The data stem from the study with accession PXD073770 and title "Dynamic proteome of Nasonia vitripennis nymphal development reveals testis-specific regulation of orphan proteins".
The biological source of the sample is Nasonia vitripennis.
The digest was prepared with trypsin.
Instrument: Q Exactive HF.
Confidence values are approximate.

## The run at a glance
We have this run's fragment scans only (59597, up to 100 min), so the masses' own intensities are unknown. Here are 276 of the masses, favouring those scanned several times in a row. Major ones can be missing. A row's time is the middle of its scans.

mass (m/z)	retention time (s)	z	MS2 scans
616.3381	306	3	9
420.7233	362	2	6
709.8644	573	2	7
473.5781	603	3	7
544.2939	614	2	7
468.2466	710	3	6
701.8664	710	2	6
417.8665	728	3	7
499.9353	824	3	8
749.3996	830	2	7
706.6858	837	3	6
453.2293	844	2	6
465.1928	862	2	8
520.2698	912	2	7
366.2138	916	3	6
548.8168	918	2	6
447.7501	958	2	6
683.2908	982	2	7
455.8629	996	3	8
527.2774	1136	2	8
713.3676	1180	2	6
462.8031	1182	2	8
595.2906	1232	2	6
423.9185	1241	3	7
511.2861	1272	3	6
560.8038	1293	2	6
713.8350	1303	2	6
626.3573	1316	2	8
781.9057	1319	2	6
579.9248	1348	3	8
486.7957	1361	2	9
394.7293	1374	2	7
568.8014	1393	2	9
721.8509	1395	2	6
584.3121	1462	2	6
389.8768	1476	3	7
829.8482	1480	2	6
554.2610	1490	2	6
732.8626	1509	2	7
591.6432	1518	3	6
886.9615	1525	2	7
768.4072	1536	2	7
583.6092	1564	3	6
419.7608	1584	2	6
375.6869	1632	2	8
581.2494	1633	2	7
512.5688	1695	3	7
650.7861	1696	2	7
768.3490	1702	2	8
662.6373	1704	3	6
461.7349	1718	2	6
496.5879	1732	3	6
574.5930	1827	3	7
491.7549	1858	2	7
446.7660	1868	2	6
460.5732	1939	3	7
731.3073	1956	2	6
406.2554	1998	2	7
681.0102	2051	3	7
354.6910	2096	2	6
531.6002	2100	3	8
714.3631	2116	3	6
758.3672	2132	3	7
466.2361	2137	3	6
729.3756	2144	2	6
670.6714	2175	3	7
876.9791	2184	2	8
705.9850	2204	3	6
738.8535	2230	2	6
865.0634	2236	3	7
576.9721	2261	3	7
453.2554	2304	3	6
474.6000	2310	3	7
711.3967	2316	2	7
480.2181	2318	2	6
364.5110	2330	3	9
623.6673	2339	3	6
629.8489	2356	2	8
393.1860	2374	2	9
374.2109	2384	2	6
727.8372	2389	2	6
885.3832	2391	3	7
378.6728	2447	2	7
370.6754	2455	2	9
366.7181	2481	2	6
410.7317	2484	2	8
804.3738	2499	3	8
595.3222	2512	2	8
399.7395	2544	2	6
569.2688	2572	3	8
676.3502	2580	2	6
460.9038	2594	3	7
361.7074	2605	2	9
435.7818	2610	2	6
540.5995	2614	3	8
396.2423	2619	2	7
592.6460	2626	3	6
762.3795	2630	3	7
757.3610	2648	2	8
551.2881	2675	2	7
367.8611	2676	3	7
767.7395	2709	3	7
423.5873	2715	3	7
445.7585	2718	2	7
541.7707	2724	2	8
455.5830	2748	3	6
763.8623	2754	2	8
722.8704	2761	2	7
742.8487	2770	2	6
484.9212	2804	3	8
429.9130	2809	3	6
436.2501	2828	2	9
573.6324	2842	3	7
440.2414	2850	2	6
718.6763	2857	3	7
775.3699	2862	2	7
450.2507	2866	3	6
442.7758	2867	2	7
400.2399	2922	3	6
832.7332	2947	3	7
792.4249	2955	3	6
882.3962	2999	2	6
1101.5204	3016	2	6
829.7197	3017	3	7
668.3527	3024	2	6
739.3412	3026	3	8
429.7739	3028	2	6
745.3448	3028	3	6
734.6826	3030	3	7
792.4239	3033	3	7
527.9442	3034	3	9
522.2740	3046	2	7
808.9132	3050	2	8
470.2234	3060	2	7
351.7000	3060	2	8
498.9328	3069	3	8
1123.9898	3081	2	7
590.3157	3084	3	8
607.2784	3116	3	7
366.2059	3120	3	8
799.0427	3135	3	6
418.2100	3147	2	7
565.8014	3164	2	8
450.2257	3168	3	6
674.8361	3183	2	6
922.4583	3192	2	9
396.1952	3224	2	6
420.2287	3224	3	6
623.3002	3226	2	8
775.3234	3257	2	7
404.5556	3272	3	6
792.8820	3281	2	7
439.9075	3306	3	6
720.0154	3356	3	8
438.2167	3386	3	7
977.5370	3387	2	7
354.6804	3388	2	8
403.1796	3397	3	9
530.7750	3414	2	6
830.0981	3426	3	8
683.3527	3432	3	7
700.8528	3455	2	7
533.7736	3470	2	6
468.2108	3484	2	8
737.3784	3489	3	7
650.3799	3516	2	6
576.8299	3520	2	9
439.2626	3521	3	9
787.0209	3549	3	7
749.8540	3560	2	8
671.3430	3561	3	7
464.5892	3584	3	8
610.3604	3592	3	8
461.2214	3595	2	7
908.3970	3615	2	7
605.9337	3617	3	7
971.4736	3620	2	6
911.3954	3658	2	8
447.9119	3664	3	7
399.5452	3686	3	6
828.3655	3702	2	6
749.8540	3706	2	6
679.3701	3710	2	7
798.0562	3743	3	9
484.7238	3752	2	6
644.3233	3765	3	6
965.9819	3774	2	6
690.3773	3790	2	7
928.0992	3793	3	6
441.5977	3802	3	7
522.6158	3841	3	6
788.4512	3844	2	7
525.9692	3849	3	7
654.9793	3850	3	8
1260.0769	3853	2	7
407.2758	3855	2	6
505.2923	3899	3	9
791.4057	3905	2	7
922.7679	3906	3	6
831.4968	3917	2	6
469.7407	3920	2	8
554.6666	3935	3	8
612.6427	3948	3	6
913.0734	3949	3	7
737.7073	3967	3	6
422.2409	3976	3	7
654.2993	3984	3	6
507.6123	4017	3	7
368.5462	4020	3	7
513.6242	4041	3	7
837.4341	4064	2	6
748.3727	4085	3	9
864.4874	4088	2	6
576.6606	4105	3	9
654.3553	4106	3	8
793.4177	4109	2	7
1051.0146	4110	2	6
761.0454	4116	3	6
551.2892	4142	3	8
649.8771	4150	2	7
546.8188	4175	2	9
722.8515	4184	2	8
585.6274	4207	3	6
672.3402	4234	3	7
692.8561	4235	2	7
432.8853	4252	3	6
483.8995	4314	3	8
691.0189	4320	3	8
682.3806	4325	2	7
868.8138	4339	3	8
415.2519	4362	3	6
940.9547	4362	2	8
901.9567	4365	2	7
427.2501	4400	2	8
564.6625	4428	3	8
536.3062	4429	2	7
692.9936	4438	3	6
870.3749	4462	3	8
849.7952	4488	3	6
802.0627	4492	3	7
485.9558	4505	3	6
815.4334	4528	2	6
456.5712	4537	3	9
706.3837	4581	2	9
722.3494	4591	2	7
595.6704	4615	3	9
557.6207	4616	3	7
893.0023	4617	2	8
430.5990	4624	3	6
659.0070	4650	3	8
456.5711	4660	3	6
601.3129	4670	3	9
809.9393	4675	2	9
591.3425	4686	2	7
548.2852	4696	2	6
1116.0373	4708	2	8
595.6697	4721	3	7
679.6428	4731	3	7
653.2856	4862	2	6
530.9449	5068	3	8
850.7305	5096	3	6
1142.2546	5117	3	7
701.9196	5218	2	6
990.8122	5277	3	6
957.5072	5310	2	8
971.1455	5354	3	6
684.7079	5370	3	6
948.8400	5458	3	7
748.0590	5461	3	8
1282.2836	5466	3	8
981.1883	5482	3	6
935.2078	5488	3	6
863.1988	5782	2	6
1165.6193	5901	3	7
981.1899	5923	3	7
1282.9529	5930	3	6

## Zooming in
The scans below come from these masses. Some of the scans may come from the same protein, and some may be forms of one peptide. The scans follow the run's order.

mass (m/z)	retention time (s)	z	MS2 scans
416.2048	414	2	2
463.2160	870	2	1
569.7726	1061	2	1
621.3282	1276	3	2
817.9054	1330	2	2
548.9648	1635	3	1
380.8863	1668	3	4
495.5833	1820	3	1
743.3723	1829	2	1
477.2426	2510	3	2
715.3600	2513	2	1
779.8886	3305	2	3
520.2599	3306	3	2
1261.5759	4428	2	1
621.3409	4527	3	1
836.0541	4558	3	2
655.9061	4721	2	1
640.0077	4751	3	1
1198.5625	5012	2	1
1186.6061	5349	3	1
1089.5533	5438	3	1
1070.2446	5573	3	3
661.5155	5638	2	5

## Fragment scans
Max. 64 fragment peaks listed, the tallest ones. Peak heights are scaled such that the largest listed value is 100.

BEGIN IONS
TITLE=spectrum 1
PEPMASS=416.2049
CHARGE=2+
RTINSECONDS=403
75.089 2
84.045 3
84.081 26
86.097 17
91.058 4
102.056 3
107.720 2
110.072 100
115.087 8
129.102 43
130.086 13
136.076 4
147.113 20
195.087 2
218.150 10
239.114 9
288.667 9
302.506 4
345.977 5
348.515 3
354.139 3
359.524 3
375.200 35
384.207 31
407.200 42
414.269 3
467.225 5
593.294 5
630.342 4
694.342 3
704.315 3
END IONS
Proposed peptide: HTDLM[Oxidation]AK, probability 99%
From: Uncharacterized protein (100114423, A0A7M6UDL5)
What each peak is: 110.072 -> Imm-H, 129.102 -> y1-H2O, 407.200 -> prec-H2O^2+, 384.207 -> prec-CH4SO^2+, 84.081 -> Imm-K-NH3, 147.113 -> y1, 86.097 -> Imm-L/I, 130.086 -> y1-NH3, 218.150 -> y2, 239.114 -> b2, 467.225 -> b4, 593.294 -> y5, 630.342 -> y6-CH4SO, 414.269 -> y4-CH4SO, 354.139 -> b3, 694.342 -> y6

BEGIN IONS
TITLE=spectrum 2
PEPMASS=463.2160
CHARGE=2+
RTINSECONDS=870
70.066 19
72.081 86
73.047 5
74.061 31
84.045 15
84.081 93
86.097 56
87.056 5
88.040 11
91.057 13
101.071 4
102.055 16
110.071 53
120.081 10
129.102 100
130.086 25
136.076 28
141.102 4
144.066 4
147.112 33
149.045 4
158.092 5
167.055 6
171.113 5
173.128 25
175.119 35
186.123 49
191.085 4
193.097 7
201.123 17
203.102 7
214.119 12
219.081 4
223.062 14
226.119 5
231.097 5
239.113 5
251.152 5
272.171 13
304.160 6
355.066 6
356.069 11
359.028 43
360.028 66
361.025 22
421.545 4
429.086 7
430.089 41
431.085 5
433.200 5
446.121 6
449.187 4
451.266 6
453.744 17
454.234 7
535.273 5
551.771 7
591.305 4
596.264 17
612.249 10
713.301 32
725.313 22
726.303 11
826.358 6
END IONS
Proposed peptide: VTEYEER, probability 99%
From: Nuclear pore complex protein (100118870, A0A7M7G4T7)
What each peak is: 72.081 -> Imm-V, 175.119 -> y1, 74.061 -> Imm-T, 136.076 -> Imm-Y, 173.128 -> a2, 725.313 -> y5, 201.123 -> b2, 596.264 -> y4, 102.055 -> Imm-E, 84.045 -> Imm-E-H2O, 826.358 -> y6, 304.160 -> y2, 158.092 -> y1-NH3, 433.200 -> y3

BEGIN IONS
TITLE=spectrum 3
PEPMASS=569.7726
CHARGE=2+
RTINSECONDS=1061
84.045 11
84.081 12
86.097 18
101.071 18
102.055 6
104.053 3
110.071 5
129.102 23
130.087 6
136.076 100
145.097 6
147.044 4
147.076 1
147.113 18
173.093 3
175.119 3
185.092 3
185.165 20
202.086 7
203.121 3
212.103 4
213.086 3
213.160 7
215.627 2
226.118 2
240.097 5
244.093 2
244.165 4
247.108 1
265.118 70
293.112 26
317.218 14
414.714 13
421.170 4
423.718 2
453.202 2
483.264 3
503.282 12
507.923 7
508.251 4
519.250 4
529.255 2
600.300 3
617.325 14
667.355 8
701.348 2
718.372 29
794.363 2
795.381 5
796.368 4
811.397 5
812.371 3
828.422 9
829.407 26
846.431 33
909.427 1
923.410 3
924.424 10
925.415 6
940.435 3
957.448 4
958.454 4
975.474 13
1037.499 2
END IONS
Proposed peptide: YEQTNGEGLK, probability 99%
From: Uncharacterized protein (100114423, A0A7M6UDL5)
What each peak is: 136.076 -> Imm-Y, 265.118 -> a2, 846.431 -> y8, 718.372 -> y7, 829.407 -> y8-NH3, 293.112 -> b2, 129.102 -> y1-H2O, 147.113 -> y1, 101.071 -> Imm-Q, 86.097 -> Imm-L/I, 317.218 -> y3, 617.325 -> y6, 414.714 -> y8-H2O^2+, 975.474 -> y9, 503.282 -> y5, 84.081 -> Imm-K-NH3, 84.045 -> Imm-E-H2O, 828.422 -> y8-H2O, 130.087 -> y1-NH3, 102.055 -> Imm-E, 958.454 -> y9-NH3, 421.170 -> b3, 600.300 -> y6-NH3, 701.348 -> y7-NH3, 423.718 -> y8^2+, 244.093 -> internal GEG

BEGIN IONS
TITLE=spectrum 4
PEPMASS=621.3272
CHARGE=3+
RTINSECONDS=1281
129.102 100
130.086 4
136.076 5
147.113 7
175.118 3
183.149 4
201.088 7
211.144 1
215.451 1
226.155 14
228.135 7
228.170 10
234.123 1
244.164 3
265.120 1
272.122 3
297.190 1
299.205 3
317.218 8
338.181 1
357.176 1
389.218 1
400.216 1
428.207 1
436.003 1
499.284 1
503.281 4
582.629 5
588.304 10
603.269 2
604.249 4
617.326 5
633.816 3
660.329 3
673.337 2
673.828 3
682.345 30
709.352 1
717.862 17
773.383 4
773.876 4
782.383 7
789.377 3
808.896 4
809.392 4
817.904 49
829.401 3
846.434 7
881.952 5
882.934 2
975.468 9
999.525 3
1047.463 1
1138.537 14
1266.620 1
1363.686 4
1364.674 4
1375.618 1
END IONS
Relative to scan 3, this peptide measures about 723.43 Da heavier. The peaks in common include scan 3's y1, y3, y5, y6, y8 and y9.
Proposed peptide: VKAEAPKYEQTNGEGLK, probability 99%
From: Uncharacterized protein (100114423, A0A7M6UDL5)
What each peak is: 129.102 -> y1-H2O, 817.904 -> y15^2+, 682.345 -> y12^2+, 717.862 -> y13^2+, 226.155 -> internal PK, 1138.537 -> y10, 588.304 -> y16^3+, 228.170 -> b2, 975.468 -> y9, 317.218 -> y3, 846.434 -> y8, 147.113 -> y1, 201.088 -> internal AE, 782.383 -> y14^2+, 617.326 -> y6, 881.952 -> y16^2+, 136.076 -> Imm-Y, 809.392 -> y15-NH3^2+, 1363.686 -> y12, 130.086 -> y1-NH3, 773.876 -> y14-NH3^2+, 773.383 -> b14^2+, 503.281 -> y5, 808.896 -> y15-H2O^2+, 829.401 -> y8-NH3, 299.205 -> b3, 999.525 -> b9-NH3, 272.122 -> internal AEA, 633.816 -> y11^2+, 673.828 -> y12-NH3^2+, 673.337 -> y12-H2O^2+, 400.216 -> internal KAEA, 357.176 -> internal GEGL, 211.144 -> b2-NH3, 297.190 -> internal APK, 499.284 -> b5, 1266.620 -> y11, 709.352 -> y13-NH3^2+, 389.218 -> internal PKY

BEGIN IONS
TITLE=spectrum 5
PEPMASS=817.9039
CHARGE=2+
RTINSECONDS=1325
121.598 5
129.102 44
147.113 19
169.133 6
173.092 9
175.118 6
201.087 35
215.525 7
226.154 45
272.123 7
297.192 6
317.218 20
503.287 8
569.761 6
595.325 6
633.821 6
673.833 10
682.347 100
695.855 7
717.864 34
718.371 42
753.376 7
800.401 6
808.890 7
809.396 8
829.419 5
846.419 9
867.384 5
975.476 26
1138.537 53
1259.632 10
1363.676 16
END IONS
Compared with scan 4, the neutral mass is about 227.17 Da lighter. Shared peaks include that scan's y5, y8, y9, y10, y11^2+, y12, y12^2+ and y13^2+. Shifted by that mass: that scan's b5 to 272.123 (b3 here).
Proposed peptide: AEAPKYEQTNGEGLK, probability 99%
From: Uncharacterized protein (100114423, A0A7M6UDL5)
What each peak is: 682.347 -> y12^2+, 1138.537 -> y10, 226.154 -> internal PK, 129.102 -> y1-H2O, 718.371 -> y7, 201.087 -> b2, 717.864 -> y13^2+, 975.476 -> y9, 317.218 -> y3, 147.113 -> y1, 1363.676 -> y12, 673.833 -> y12-NH3^2+, 173.092 -> a2, 846.419 -> y8, 503.287 -> y5, 809.396 -> prec-NH3^2+, 808.890 -> prec-H2O^2+, 272.123 -> b3, 297.192 -> internal APK, 633.821 -> y11^2+

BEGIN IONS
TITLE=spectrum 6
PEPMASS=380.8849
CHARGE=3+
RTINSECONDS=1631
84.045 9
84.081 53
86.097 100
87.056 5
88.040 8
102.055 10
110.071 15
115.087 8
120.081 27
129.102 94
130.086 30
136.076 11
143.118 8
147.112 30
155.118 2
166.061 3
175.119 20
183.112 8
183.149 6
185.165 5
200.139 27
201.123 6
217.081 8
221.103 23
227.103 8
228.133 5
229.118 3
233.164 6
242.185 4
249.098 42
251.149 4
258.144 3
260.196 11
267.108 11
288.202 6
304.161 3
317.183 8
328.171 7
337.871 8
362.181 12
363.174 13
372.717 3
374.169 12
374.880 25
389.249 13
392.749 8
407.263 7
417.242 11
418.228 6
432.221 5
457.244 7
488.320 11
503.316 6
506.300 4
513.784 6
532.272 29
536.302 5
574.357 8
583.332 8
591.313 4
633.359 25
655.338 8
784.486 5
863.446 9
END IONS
Proposed peptide: EHLKPEFIK, probability 99%
From: Uncharacterized protein (100114423, A0A7M6UDL5)
What each peak is: 86.097 -> Imm-L/I, 129.102 -> y1-H2O, 84.081 -> Imm-K-NH3, 249.098 -> b2-H2O, 147.112 -> y1, 130.086 -> y1-NH3, 120.081 -> Imm-F, 633.359 -> y5, 374.880 -> prec-H2O^3+, 110.071 -> Imm-H, 374.169 -> internal PEF, 362.181 -> b3-H2O, 260.196 -> y2, 267.108 -> b2, 102.055 -> a1, 863.446 -> b7-H2O, 84.045 -> Imm-E-H2O, 227.103 -> internal PE, 337.871 -> y8^3+, 317.183 -> y5^2+, 407.263 -> y3, 432.221 -> b7-H2O^2+, 536.302 -> y4, 251.149 -> internal HL, 506.300 -> y8^2+, 242.185 -> y2-H2O, 372.717 -> y6-NH3^2+

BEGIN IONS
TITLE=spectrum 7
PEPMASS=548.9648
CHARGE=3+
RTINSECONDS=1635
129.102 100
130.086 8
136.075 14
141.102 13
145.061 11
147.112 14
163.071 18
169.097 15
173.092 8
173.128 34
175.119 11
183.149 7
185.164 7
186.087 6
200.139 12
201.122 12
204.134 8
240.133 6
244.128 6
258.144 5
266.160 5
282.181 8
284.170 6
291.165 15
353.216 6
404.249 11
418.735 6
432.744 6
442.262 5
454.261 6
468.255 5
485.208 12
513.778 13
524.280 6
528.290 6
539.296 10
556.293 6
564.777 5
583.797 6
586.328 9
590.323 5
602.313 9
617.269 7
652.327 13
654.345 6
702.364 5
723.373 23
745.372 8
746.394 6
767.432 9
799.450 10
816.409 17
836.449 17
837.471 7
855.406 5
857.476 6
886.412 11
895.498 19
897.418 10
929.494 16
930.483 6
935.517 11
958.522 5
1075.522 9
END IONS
Proposed peptide: AKLEKAEENDILSGK, probability 99%
From: EF-hand domain-containing protein (100115765, A0A7M7ITB2)
What each peak is: 129.102 -> y1-H2O, 723.373 -> y13^2+, 291.165 -> y3, 147.112 -> y1, 200.139 -> b2, 404.249 -> y4, 602.313 -> y11^2+, 1075.522 -> y10, 130.086 -> y1-NH3, 204.134 -> y2, 746.394 -> y7, 442.262 -> b4, 564.777 -> b10^2+

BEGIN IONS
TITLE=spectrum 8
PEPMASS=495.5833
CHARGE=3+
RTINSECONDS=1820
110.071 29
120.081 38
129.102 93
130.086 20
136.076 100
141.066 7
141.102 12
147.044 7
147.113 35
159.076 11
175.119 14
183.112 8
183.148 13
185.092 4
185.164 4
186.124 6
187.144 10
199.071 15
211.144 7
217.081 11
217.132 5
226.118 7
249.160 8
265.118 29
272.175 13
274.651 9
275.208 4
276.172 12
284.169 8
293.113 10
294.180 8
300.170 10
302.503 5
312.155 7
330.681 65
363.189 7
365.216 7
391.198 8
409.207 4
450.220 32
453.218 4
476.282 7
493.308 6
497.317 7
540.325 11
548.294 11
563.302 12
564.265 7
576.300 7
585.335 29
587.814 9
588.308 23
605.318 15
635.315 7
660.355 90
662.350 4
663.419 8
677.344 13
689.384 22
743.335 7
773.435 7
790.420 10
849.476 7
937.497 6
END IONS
Against scan 3, this peptide measures about 346.20 Da heavier. Recurring here: that scan's b2 and y1. Shifted by that mass: that scan's y3 to 663.419 (y6 here), y5 to 849.476 (y8 here).
Proposed peptide: YEQTNGEGLKAFK, probability 99%
From: Uncharacterized protein (100114423, A0A7M6UDL5)
What each peak is: 136.076 -> Imm-Y, 129.102 -> y1-H2O, 120.081 -> Imm-F, 147.113 -> y1, 265.118 -> a2, 588.308 -> y11-NH3^2+, 130.086 -> y1-NH3, 276.172 -> y2-H2O, 293.113 -> b2, 587.814 -> y11-H2O^2+, 663.419 -> y6, 294.180 -> y2, 183.112 -> y3^2+, 365.216 -> y3, 849.476 -> y8, 476.282 -> y4-NH3, 493.308 -> y4
Another precursor seems to contribute: KNPAHFLLSTNDK (3+), giving 548.294 -> b5, 564.265 -> y5, 677.344 -> y6, 937.497 -> y8

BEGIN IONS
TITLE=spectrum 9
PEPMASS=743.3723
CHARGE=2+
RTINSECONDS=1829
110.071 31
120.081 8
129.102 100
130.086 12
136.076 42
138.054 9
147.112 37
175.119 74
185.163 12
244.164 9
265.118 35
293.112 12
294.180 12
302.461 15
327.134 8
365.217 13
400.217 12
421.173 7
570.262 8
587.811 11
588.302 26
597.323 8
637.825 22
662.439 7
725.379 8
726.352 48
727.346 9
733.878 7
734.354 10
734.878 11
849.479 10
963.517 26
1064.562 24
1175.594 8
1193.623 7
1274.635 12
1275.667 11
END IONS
Proposed peptide: YEQTNGEGLKAFK at M+1, probability 99%
From: Uncharacterized protein (100114423, A0A7M6UDL5)
What each peak is: 129.102 -> y1-H2O, 136.076 -> Imm-Y, 147.112 -> y1, 265.118 -> a2, 588.302 -> y11-NH3^2+, 963.517 -> y9, 1064.562 -> y10, 365.217 -> y3, 294.180 -> y2, 130.086 -> y1-NH3, 293.112 -> b2, 587.811 -> y11-H2O^2+, 734.354 -> prec-NH3^2+, 849.479 -> y8, 120.081 -> Imm-F, 1175.594 -> y11-NH3, 421.173 -> b3

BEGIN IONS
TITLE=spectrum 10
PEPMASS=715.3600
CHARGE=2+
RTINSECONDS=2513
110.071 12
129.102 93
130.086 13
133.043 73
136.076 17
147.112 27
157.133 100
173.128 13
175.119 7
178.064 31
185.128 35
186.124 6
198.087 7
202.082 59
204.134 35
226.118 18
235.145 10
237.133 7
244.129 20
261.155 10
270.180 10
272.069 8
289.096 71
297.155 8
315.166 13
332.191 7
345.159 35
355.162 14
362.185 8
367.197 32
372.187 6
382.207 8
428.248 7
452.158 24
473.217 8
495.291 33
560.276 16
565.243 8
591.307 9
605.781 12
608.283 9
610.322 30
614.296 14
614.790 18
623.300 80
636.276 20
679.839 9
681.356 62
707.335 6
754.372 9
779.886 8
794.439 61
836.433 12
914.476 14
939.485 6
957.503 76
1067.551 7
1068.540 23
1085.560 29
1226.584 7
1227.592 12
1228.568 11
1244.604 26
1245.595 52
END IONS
Proposed peptide: AIC[Carbamidomethyl]QYLADKYGK, probability 99%
From: Uncharacterized protein (100114423, A0A7M6UDL5)
What each peak is: 157.133 -> a2, 129.102 -> y1-H2O, 623.300 -> y10^2+, 957.503 -> y8, 133.043 -> Imm-C(cam), 289.096 -> internal C[Carbamidomethyl]Q, 681.356 -> y6, 794.439 -> y7, 1245.595 -> y10, 185.128 -> b2, 204.134 -> y2, 345.159 -> b3, 495.291 -> y4, 367.197 -> y3, 610.322 -> y5, 1085.560 -> y9, 147.112 -> y1, 452.158 -> internal C[Carbamidomethyl]QY, 1068.540 -> y9-NH3, 636.276 -> b5, 244.129 -> internal DK, 614.790 -> y10-NH3^2+, 136.076 -> Imm-Y, 614.296 -> y10-H2O^2+, 130.086 -> y1-NH3, 315.166 -> internal ADK, 1228.568 -> y10-NH3, 608.283 -> a5, 679.839 -> y11^2+, 473.217 -> b4, 565.243 -> internal IC[Carbamidomethyl]QY, 428.248 -> internal LADK, 1067.551 -> y9-H2O, 1226.584 -> b10, 939.485 -> y8-H2O, 186.124 -> y2-H2O

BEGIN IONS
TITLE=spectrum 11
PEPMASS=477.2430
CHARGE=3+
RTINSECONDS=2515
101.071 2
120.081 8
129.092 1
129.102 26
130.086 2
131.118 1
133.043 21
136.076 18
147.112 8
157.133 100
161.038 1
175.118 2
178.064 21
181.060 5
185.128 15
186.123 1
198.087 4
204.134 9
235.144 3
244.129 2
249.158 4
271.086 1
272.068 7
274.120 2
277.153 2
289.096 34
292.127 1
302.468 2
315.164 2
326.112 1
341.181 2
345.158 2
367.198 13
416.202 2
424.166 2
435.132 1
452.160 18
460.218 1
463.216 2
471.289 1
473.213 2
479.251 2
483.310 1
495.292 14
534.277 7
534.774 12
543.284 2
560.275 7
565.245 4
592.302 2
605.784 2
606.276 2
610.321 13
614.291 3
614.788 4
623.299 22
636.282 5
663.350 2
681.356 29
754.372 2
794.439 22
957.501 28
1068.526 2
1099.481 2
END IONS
The same neutral mass as scan 10, at another charge and at about the same time. Shared peaks include scan 10's y2, y3, y4, y5, y6, y7, y8 and y10^2+.
Proposed peptide: AIC[Carbamidomethyl]QYLADKYGK, probability 99%
From: Uncharacterized protein (100114423, A0A7M6UDL5)
What each peak is: 157.133 -> a2, 289.096 -> internal C[Carbamidomethyl]Q, 681.356 -> y6, 957.501 -> y8, 129.102 -> y1-H2O, 623.299 -> y10^2+, 794.439 -> y7, 133.043 -> Imm-C(cam), 452.160 -> internal C[Carbamidomethyl]QY, 136.076 -> Imm-Y, 185.128 -> b2, 495.292 -> y4, 367.198 -> y3, 610.321 -> y5, 534.774 -> y9-NH3^2+, 204.134 -> y2, 147.112 -> y1, 534.277 -> y9-H2O^2+, 636.282 -> b5, 565.245 -> internal IC[Carbamidomethyl]QY, 614.788 -> y10-NH3^2+, 249.158 -> internal YL-CO, 614.291 -> y10-H2O^2+, 130.086 -> y1-NH3, 341.181 -> y6^2+, 277.153 -> internal YL, 663.350 -> y6-H2O, 463.216 -> internal YLAD, 315.164 -> internal ADK, 274.120 -> internal IC[Carbamidomethyl], 101.071 -> Imm-Q, 543.284 -> y9^2+, 592.302 -> y5-H2O, 1068.526 -> y9-NH3, 345.158 -> b3, 244.129 -> internal DK, 479.251 -> y8^2+, 473.213 -> b4, 186.123 -> y2-H2O, 292.127 -> internal QY

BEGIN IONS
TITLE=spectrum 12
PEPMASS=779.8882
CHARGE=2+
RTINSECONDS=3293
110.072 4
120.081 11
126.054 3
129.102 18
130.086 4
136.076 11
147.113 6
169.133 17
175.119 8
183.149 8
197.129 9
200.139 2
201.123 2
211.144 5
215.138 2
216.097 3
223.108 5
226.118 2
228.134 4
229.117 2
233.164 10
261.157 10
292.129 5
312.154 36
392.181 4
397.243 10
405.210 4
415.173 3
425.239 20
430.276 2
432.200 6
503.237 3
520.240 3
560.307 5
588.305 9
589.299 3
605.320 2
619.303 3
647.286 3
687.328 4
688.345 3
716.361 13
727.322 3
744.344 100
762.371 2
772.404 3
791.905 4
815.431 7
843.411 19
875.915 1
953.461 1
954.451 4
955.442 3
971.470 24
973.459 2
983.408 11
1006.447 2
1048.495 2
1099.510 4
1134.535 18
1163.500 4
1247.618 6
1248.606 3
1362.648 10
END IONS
Proposed peptide: PVDLYQVPGSAPC[Carbamidomethyl]R, probability 99%
From: Uncharacterized protein (100114423, A0A7M6UDL5)
What each peak is: 744.344 -> y7, 312.154 -> b3, 971.470 -> y9, 425.239 -> b4, 843.411 -> y8, 1134.535 -> y10, 169.133 -> a2, 716.361 -> b6, 136.076 -> Imm-Y, 397.243 -> a4, 1362.648 -> y12, 588.305 -> b5, 197.129 -> b2, 175.119 -> y1, 815.431 -> b7, 432.200 -> y3, 1247.618 -> y11, 292.129 -> internal YQ, 560.307 -> a5, 954.451 -> y9-NH3, 405.210 -> internal LYQ, 392.181 -> internal DLY, 228.134 -> internal QV, 520.240 -> internal DLYQ, 727.322 -> y7-NH3, 647.286 -> y6, 503.237 -> y4, 216.097 -> internal GSA, 415.173 -> y3-NH3, 201.123 -> internal DL-CO, 200.139 -> internal QV-CO, 229.117 -> internal DL, 953.461 -> y9-H2O

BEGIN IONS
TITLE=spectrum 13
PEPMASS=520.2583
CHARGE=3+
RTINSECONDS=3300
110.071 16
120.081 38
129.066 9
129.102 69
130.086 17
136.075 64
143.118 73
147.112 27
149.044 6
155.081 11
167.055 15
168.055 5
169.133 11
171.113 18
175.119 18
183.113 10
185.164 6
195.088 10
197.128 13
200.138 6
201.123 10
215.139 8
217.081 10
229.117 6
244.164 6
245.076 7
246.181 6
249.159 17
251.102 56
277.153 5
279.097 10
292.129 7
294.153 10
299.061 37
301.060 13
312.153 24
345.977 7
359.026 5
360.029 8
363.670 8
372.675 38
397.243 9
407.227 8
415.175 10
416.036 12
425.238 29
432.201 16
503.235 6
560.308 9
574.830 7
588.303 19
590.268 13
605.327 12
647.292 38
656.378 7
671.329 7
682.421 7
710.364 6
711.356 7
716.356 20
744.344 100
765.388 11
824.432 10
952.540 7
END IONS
The same neutral mass as scan 12, in a different charge state and at about the same time. The peaks in common include scan 12's b4, b5, b6, y1, y3, y4, y6 and y7.
Proposed peptide: PVDLYQVPGSAPC[Carbamidomethyl]R, probability 90%
From: Uncharacterized protein (100114423, A0A7M6UDL5)
What each peak is: 744.344 -> y7, 136.075 -> Imm-Y, 647.292 -> y6, 372.675 -> y7^2+, 425.238 -> b4, 312.153 -> b3, 716.356 -> b6, 588.303 -> b5, 175.119 -> y1, 432.201 -> y3, 590.268 -> y5, 197.128 -> b2, 169.133 -> a2, 415.175 -> y3-NH3, 560.308 -> a5, 397.243 -> a4, 407.227 -> b4-H2O, 363.670 -> y7-H2O^2+, 503.235 -> y4

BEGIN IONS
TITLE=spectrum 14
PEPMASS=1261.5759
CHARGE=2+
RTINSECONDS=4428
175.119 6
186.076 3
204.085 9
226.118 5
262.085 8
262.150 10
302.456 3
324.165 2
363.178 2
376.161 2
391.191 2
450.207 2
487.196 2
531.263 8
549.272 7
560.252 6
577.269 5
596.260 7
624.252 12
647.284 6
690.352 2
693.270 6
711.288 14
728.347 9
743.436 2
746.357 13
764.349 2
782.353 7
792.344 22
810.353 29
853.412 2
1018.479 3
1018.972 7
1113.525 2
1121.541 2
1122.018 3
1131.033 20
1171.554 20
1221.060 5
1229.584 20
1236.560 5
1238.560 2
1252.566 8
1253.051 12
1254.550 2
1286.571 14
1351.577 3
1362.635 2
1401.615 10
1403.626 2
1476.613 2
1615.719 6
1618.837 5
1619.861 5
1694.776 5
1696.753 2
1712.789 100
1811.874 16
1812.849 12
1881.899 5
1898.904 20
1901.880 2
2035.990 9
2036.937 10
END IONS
Proposed peptide: M[Oxidation]NPQHSVPTIDDNGFYLWESR, probability 99%
From: Uncharacterized protein (100114423, A0A7M6UDL5)
What each peak is: 1712.789 -> y14, 810.353 -> b7, 792.344 -> b7-H2O, 1171.554 -> y9, 1131.033 -> y19^2+, 1898.904 -> y16, 1811.874 -> y15, 711.288 -> b6, 1286.571 -> y10, 746.357 -> b7-CH4SO, 1253.051 -> prec-NH3^2+, 624.252 -> b5, 262.150 -> y2, 1401.615 -> y11, 2035.990 -> y17, 262.085 -> b2, 1252.566 -> prec-H2O^2+, 596.260 -> a5, 647.284 -> b6-CH4SO, 693.270 -> b6-H2O, 1615.719 -> y13, 560.252 -> y4-NH3, 175.119 -> y1, 226.118 -> internal PQ, 1236.560 -> b11, 1694.776 -> y14-H2O, 577.269 -> y4, 1881.899 -> y16-NH3, 1122.018 -> b19-H2O^2+, 1018.479 -> y17^2+, 1351.577 -> b12, 450.207 -> internal PQHS, 391.191 -> y3, 363.178 -> internal PQH, 1121.541 -> b10, 324.165 -> internal HSV, 487.196 -> b4, 690.352 -> y5, 853.412 -> y6

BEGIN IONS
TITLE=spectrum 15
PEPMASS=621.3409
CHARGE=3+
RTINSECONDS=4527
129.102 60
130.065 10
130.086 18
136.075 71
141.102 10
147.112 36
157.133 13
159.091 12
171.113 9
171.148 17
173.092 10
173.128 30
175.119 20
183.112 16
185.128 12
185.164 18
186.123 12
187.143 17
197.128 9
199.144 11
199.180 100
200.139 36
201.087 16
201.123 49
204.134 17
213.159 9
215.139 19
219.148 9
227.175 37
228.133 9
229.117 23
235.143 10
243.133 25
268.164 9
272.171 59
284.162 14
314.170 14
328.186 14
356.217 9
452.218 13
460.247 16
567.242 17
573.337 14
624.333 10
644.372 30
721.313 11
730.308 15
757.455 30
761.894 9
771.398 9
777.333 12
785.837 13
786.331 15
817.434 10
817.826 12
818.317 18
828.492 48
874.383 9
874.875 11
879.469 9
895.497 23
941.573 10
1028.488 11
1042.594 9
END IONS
Proposed peptide: not identified

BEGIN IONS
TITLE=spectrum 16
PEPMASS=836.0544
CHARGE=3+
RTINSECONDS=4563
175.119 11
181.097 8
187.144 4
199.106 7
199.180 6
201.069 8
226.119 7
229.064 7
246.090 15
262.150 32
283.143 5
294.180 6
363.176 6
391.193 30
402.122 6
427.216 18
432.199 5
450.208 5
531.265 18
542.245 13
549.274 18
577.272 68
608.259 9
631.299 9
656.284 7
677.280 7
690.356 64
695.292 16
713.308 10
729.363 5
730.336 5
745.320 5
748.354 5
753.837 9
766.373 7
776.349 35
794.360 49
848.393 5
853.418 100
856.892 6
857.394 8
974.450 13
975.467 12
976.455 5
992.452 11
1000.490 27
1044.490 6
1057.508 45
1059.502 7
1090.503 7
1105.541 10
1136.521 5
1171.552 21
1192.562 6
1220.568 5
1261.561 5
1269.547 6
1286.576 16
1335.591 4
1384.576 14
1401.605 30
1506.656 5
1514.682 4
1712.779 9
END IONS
Relative to scan 14, this peptide measures about 16.00 Da lighter. Shared peaks include that scan's y3, y4, y5, y6, y9, y10, y11 and y14. Shifted by that mass: that scan's b2 to 246.090, b5 to 608.259, b6 to 695.292, b7 to 794.360, b10 to 1105.541.
Proposed peptide: MNPQHSVPTIDDNGFYLWESR, probability 99%
From: Uncharacterized protein (100114423, A0A7M6UDL5)
What each peak is: 853.418 -> y6, 577.272 -> y4, 690.356 -> y5, 794.360 -> b7, 1057.508 -> y8, 776.349 -> b7-H2O, 262.150 -> y2, 1401.605 -> y11, 391.193 -> y3, 1000.490 -> y7, 1171.552 -> y9, 427.216 -> y6^2+, 549.274 -> internal PQHSV, 695.292 -> b6, 1286.576 -> y10, 246.090 -> b2, 1384.576 -> y11-NH3, 974.450 -> b9-H2O, 542.245 -> internal PTIDD, 175.119 -> y1, 992.452 -> b9, 1105.541 -> b10, 608.259 -> b5, 1712.779 -> y14, 753.837 -> b14^2+, 181.097 -> internal PT-H2O, 857.394 -> y14^2+ isotope, 226.119 -> internal PQ, 199.106 -> internal PT, 229.064 -> b2-NH3, 677.280 -> b6-H2O, 656.284 -> internal PTIDDN, 1269.547 -> y10-NH3, 402.122 -> internal DDNG, 856.892 -> y14^2+, 363.176 -> internal PQH, 1506.656 -> b14, 1220.568 -> b11, 745.320 -> b14-NH3^2+, 450.208 -> internal PQHS, 1335.591 -> b12, 1514.682 -> y12

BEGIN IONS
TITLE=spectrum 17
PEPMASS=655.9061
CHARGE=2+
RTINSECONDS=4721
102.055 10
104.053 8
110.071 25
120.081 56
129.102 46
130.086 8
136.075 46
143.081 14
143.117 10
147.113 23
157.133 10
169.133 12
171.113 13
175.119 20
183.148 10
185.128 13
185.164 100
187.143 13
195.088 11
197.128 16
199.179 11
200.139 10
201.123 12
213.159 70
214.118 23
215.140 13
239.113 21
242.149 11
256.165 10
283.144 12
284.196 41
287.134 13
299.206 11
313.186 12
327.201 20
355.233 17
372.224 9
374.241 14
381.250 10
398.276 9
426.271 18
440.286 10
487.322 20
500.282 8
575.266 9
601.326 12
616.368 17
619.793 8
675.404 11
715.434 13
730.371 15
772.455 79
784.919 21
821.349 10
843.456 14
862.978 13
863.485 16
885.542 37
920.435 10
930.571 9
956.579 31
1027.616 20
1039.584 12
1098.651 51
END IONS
Proposed peptide: LVAAALGVELNLK, probability 99%
From: Uncharacterized protein (100114423, A0A7M6UDL5)
What each peak is: 185.164 -> a2, 772.455 -> y7, 213.159 -> b2, 1098.651 -> y11, 129.102 -> y1-H2O, 284.196 -> b3, 885.542 -> y8, 956.579 -> y9, 214.118 -> internal AAA, 147.113 -> y1, 327.201 -> internal AAAL, 487.322 -> y4, 1027.616 -> y10, 426.271 -> b5, 616.368 -> y5, 355.233 -> b4, 374.241 -> y3, 143.081 -> internal AA, 715.434 -> y6, 171.113 -> internal VA, 185.128 -> internal AL, 313.186 -> internal VAAA, 242.149 -> internal VAA, 102.055 -> Imm-E, 143.117 -> internal VA-CO, 256.165 -> internal AAL, 157.133 -> internal AL-CO, 398.276 -> a5, 130.086 -> y1-NH3

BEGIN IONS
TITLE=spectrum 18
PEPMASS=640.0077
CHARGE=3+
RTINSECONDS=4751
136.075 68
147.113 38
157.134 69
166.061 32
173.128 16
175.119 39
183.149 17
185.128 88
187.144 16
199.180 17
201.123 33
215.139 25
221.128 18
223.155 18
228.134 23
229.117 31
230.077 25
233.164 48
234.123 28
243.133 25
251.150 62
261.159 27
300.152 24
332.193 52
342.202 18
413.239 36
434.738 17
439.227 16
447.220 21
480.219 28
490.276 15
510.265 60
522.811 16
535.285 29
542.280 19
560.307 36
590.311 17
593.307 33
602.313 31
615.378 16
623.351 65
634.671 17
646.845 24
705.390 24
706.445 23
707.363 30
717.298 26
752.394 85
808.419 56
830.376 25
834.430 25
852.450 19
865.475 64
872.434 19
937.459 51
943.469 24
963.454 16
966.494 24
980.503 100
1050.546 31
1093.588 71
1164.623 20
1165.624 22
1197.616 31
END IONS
Proposed peptide: IHDNLKFLETFLDGQK, probability 99%
From: Uncharacterized protein (100114423, A0A7M6UDL5)
What each peak is: 251.150 -> b2, 808.419 -> y7, 332.193 -> y3, 937.459 -> y8, 147.113 -> y1, 560.307 -> y5, 593.307 -> b5, 1197.616 -> y10, 1050.546 -> y9, 602.313 -> y15^3+, 707.363 -> y6, 480.219 -> b4, 834.430 -> y14^2+, 447.220 -> y4, 223.155 -> a2, 590.311 -> y10-H2O^2+, 434.738 -> b7^2+
Another precursor seems to contribute: LALDLEIATYR (2+), giving 175.119 -> y1, 185.128 -> b2, 413.239 -> b4, 439.227 -> y3, 510.265 -> y4, 623.351 -> y5, 752.394 -> y6, 865.475 -> y7, 980.503 -> y8, 1093.588 -> y9, 1164.623 -> y10

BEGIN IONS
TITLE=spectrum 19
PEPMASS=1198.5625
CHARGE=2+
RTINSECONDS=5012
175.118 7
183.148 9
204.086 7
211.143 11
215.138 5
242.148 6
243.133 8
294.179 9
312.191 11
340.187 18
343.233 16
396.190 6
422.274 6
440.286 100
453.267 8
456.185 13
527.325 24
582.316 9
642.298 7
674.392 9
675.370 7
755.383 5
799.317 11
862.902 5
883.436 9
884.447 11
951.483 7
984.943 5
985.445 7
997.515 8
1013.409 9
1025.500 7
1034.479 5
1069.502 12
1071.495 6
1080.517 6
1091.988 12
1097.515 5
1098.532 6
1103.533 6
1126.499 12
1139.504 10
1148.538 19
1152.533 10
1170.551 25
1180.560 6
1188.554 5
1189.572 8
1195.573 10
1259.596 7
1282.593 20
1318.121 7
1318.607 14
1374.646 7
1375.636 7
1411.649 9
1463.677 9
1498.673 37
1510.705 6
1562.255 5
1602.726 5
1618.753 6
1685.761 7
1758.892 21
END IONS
Proposed peptide: no reliable match

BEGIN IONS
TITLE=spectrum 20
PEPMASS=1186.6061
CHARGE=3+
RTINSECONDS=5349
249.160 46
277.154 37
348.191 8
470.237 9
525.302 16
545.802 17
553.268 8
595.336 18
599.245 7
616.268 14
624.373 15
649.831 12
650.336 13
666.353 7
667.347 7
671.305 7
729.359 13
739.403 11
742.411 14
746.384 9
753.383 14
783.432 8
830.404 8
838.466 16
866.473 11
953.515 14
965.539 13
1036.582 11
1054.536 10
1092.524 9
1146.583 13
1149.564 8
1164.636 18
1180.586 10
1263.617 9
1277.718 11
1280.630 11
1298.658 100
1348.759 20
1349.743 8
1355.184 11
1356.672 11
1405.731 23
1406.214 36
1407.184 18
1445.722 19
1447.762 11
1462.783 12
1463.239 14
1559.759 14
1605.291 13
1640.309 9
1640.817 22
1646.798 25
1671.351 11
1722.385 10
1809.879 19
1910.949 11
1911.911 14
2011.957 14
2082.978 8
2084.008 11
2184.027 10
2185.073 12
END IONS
Proposed peptide: YLAGNNLTIADLLTATTYSNFPFTDVDVSKYK at M+2, probability 98%
From: Uncharacterized protein (100114423, A0A7M6UDL5)
What each peak is: 1298.658 -> y11, 249.160 -> a2, 277.154 -> b2, 1646.798 -> y14, 1405.731 -> y25^2+, 1640.817 -> y30^2+ isotope, 1445.722 -> y12, 1809.879 -> y15, 838.466 -> y7, 525.302 -> y4, 624.373 -> y5, 1559.759 -> y13, 2011.957 -> y17, 616.268 -> b6-NH3, 729.359 -> b7-NH3, 1146.583 -> b11, 650.336 -> y11^2+ isotope, 649.831 -> y11^2+, 739.403 -> y6, 1355.184 -> y24^2+, 1280.630 -> y11-H2O, 1910.949 -> y16, 1054.536 -> y9, 2184.027 -> y19, 746.384 -> b7, 1640.309 -> y30^2+, 1092.524 -> y19^2+, 830.404 -> b8-NH3, 348.191 -> b3, 2082.978 -> y18

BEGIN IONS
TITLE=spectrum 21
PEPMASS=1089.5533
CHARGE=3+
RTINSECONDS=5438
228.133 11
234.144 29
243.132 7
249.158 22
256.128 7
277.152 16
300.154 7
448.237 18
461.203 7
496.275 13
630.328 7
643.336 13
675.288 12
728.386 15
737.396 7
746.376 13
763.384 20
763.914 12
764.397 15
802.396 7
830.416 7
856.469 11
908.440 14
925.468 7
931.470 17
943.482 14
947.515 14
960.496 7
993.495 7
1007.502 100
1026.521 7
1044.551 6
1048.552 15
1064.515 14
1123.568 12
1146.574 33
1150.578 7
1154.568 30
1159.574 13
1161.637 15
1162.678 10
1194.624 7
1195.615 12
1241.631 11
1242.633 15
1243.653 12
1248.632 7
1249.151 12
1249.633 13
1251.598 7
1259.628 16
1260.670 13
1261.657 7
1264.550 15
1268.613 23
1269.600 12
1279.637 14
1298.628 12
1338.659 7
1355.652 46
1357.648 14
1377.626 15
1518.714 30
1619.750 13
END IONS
Proposed peptide: YLAGNNLTIADLLTATTYSNFPFTDVDVSK at M+2, probability 90%
From: Uncharacterized protein (100114423, A0A7M6UDL5)
What each peak is: 1007.502 -> y9, 1355.652 -> y12, 1146.574 -> b11, 1518.714 -> y13, 1154.568 -> y10, 234.144 -> y2, 1268.613 -> y11, 249.158 -> a2, 763.384 -> y7, 448.237 -> y4, 277.152 -> b2, 728.386 -> b7-H2O, 1242.633 -> b12-NH3, 943.482 -> b9-NH3, 1619.750 -> y14, 746.376 -> b7, 1241.631 -> b12-H2O, 228.133 -> internal NL, 300.154 -> internal IAD, 830.416 -> b8-NH3, 461.203 -> internal PFTD, 960.496 -> b9, 1251.598 -> y11-NH3

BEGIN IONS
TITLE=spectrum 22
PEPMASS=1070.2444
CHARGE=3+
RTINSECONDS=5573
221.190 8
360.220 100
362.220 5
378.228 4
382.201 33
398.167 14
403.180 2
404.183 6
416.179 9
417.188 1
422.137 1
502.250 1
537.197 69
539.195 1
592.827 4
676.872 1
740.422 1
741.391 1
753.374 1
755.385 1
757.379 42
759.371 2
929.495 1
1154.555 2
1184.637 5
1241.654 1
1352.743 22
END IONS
Proposed peptide: unassigned

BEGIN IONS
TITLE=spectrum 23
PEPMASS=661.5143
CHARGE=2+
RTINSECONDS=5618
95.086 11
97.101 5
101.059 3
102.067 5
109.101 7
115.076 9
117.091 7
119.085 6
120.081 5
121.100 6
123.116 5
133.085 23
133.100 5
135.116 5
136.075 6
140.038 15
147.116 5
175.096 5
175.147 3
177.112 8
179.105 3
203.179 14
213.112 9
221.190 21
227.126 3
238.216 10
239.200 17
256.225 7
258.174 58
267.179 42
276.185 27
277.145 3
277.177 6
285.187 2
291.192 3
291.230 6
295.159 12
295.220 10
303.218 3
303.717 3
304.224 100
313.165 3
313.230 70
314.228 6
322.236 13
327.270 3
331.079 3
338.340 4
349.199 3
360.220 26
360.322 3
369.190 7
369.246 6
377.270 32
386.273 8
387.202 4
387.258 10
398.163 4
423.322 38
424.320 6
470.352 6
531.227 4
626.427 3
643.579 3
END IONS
Proposed peptide: no reliable match

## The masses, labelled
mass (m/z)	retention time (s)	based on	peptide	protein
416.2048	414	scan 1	HTDLM[Oxidation]AK	Uncharacterized protein (A0A7M6UDL5)
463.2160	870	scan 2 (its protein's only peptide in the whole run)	VTEYEER	Nuclear pore complex protein (A0A7M7G4T7) (rests on one peptide)
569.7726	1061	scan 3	YEQTNGEGLK	Uncharacterized protein (A0A7M6UDL5)
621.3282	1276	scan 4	VKAEAPKYEQTNGEGLK	Uncharacterized protein (A0A7M6UDL5)
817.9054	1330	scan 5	AEAPKYEQTNGEGLK	Uncharacterized protein (A0A7M6UDL5)
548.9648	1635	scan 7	AKLEKAEENDILSGK	EF-hand domain-containing protein (A0A7M7ITB2)
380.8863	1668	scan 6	EHLKPEFIK	Uncharacterized protein (A0A7M6UDL5)
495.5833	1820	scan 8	YEQTNGEGLKAFK	Uncharacterized protein (A0A7M6UDL5)
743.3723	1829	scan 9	YEQTNGEGLKAFK at M+1	Uncharacterized protein (A0A7M6UDL5)
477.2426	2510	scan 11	AIC[Carbamidomethyl]QYLADKYGK	Uncharacterized protein (A0A7M6UDL5)
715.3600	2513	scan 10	AIC[Carbamidomethyl]QYLADKYGK	Uncharacterized protein (A0A7M6UDL5)
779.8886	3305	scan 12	PVDLYQVPGSAPC[Carbamidomethyl]R	Uncharacterized protein (A0A7M6UDL5)
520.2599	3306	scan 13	PVDLYQVPGSAPC[Carbamidomethyl]R	Uncharacterized protein (A0A7M6UDL5)
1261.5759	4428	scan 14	M[Oxidation]NPQHSVPTIDDNGFYLWESR	Uncharacterized protein (A0A7M6UDL5)
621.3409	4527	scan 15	unknown	-
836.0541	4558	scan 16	MNPQHSVPTIDDNGFYLWESR	Uncharacterized protein (A0A7M6UDL5)
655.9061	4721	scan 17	LVAAALGVELNLK	Uncharacterized protein (A0A7M6UDL5)
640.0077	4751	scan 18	IHDNLKFLETFLDGQK	Uncharacterized protein (A0A7M6UDL5)
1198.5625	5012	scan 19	unknown	-
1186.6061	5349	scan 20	YLAGNNLTIADLLTATTYSNFPFTDVDVSKYK at M+2	Uncharacterized protein (A0A7M6UDL5)
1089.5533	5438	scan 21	YLAGNNLTIADLLTATTYSNFPFTDVDVSK at M+2	Uncharacterized protein (A0A7M6UDL5)
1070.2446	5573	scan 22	unknown	-
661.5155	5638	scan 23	unknown	-

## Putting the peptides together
- Scans 1, 3, 4, 5, 6, 8, 9, 10, 11, 12, 13, 14, 16, 17, 18, 20 and 21: 13 peptides of Uncharacterized protein (100114423, A0A7M6UDL5). These scans cover residues 2-15, 19-80, 131-178 and 187-206 of its 215 residues.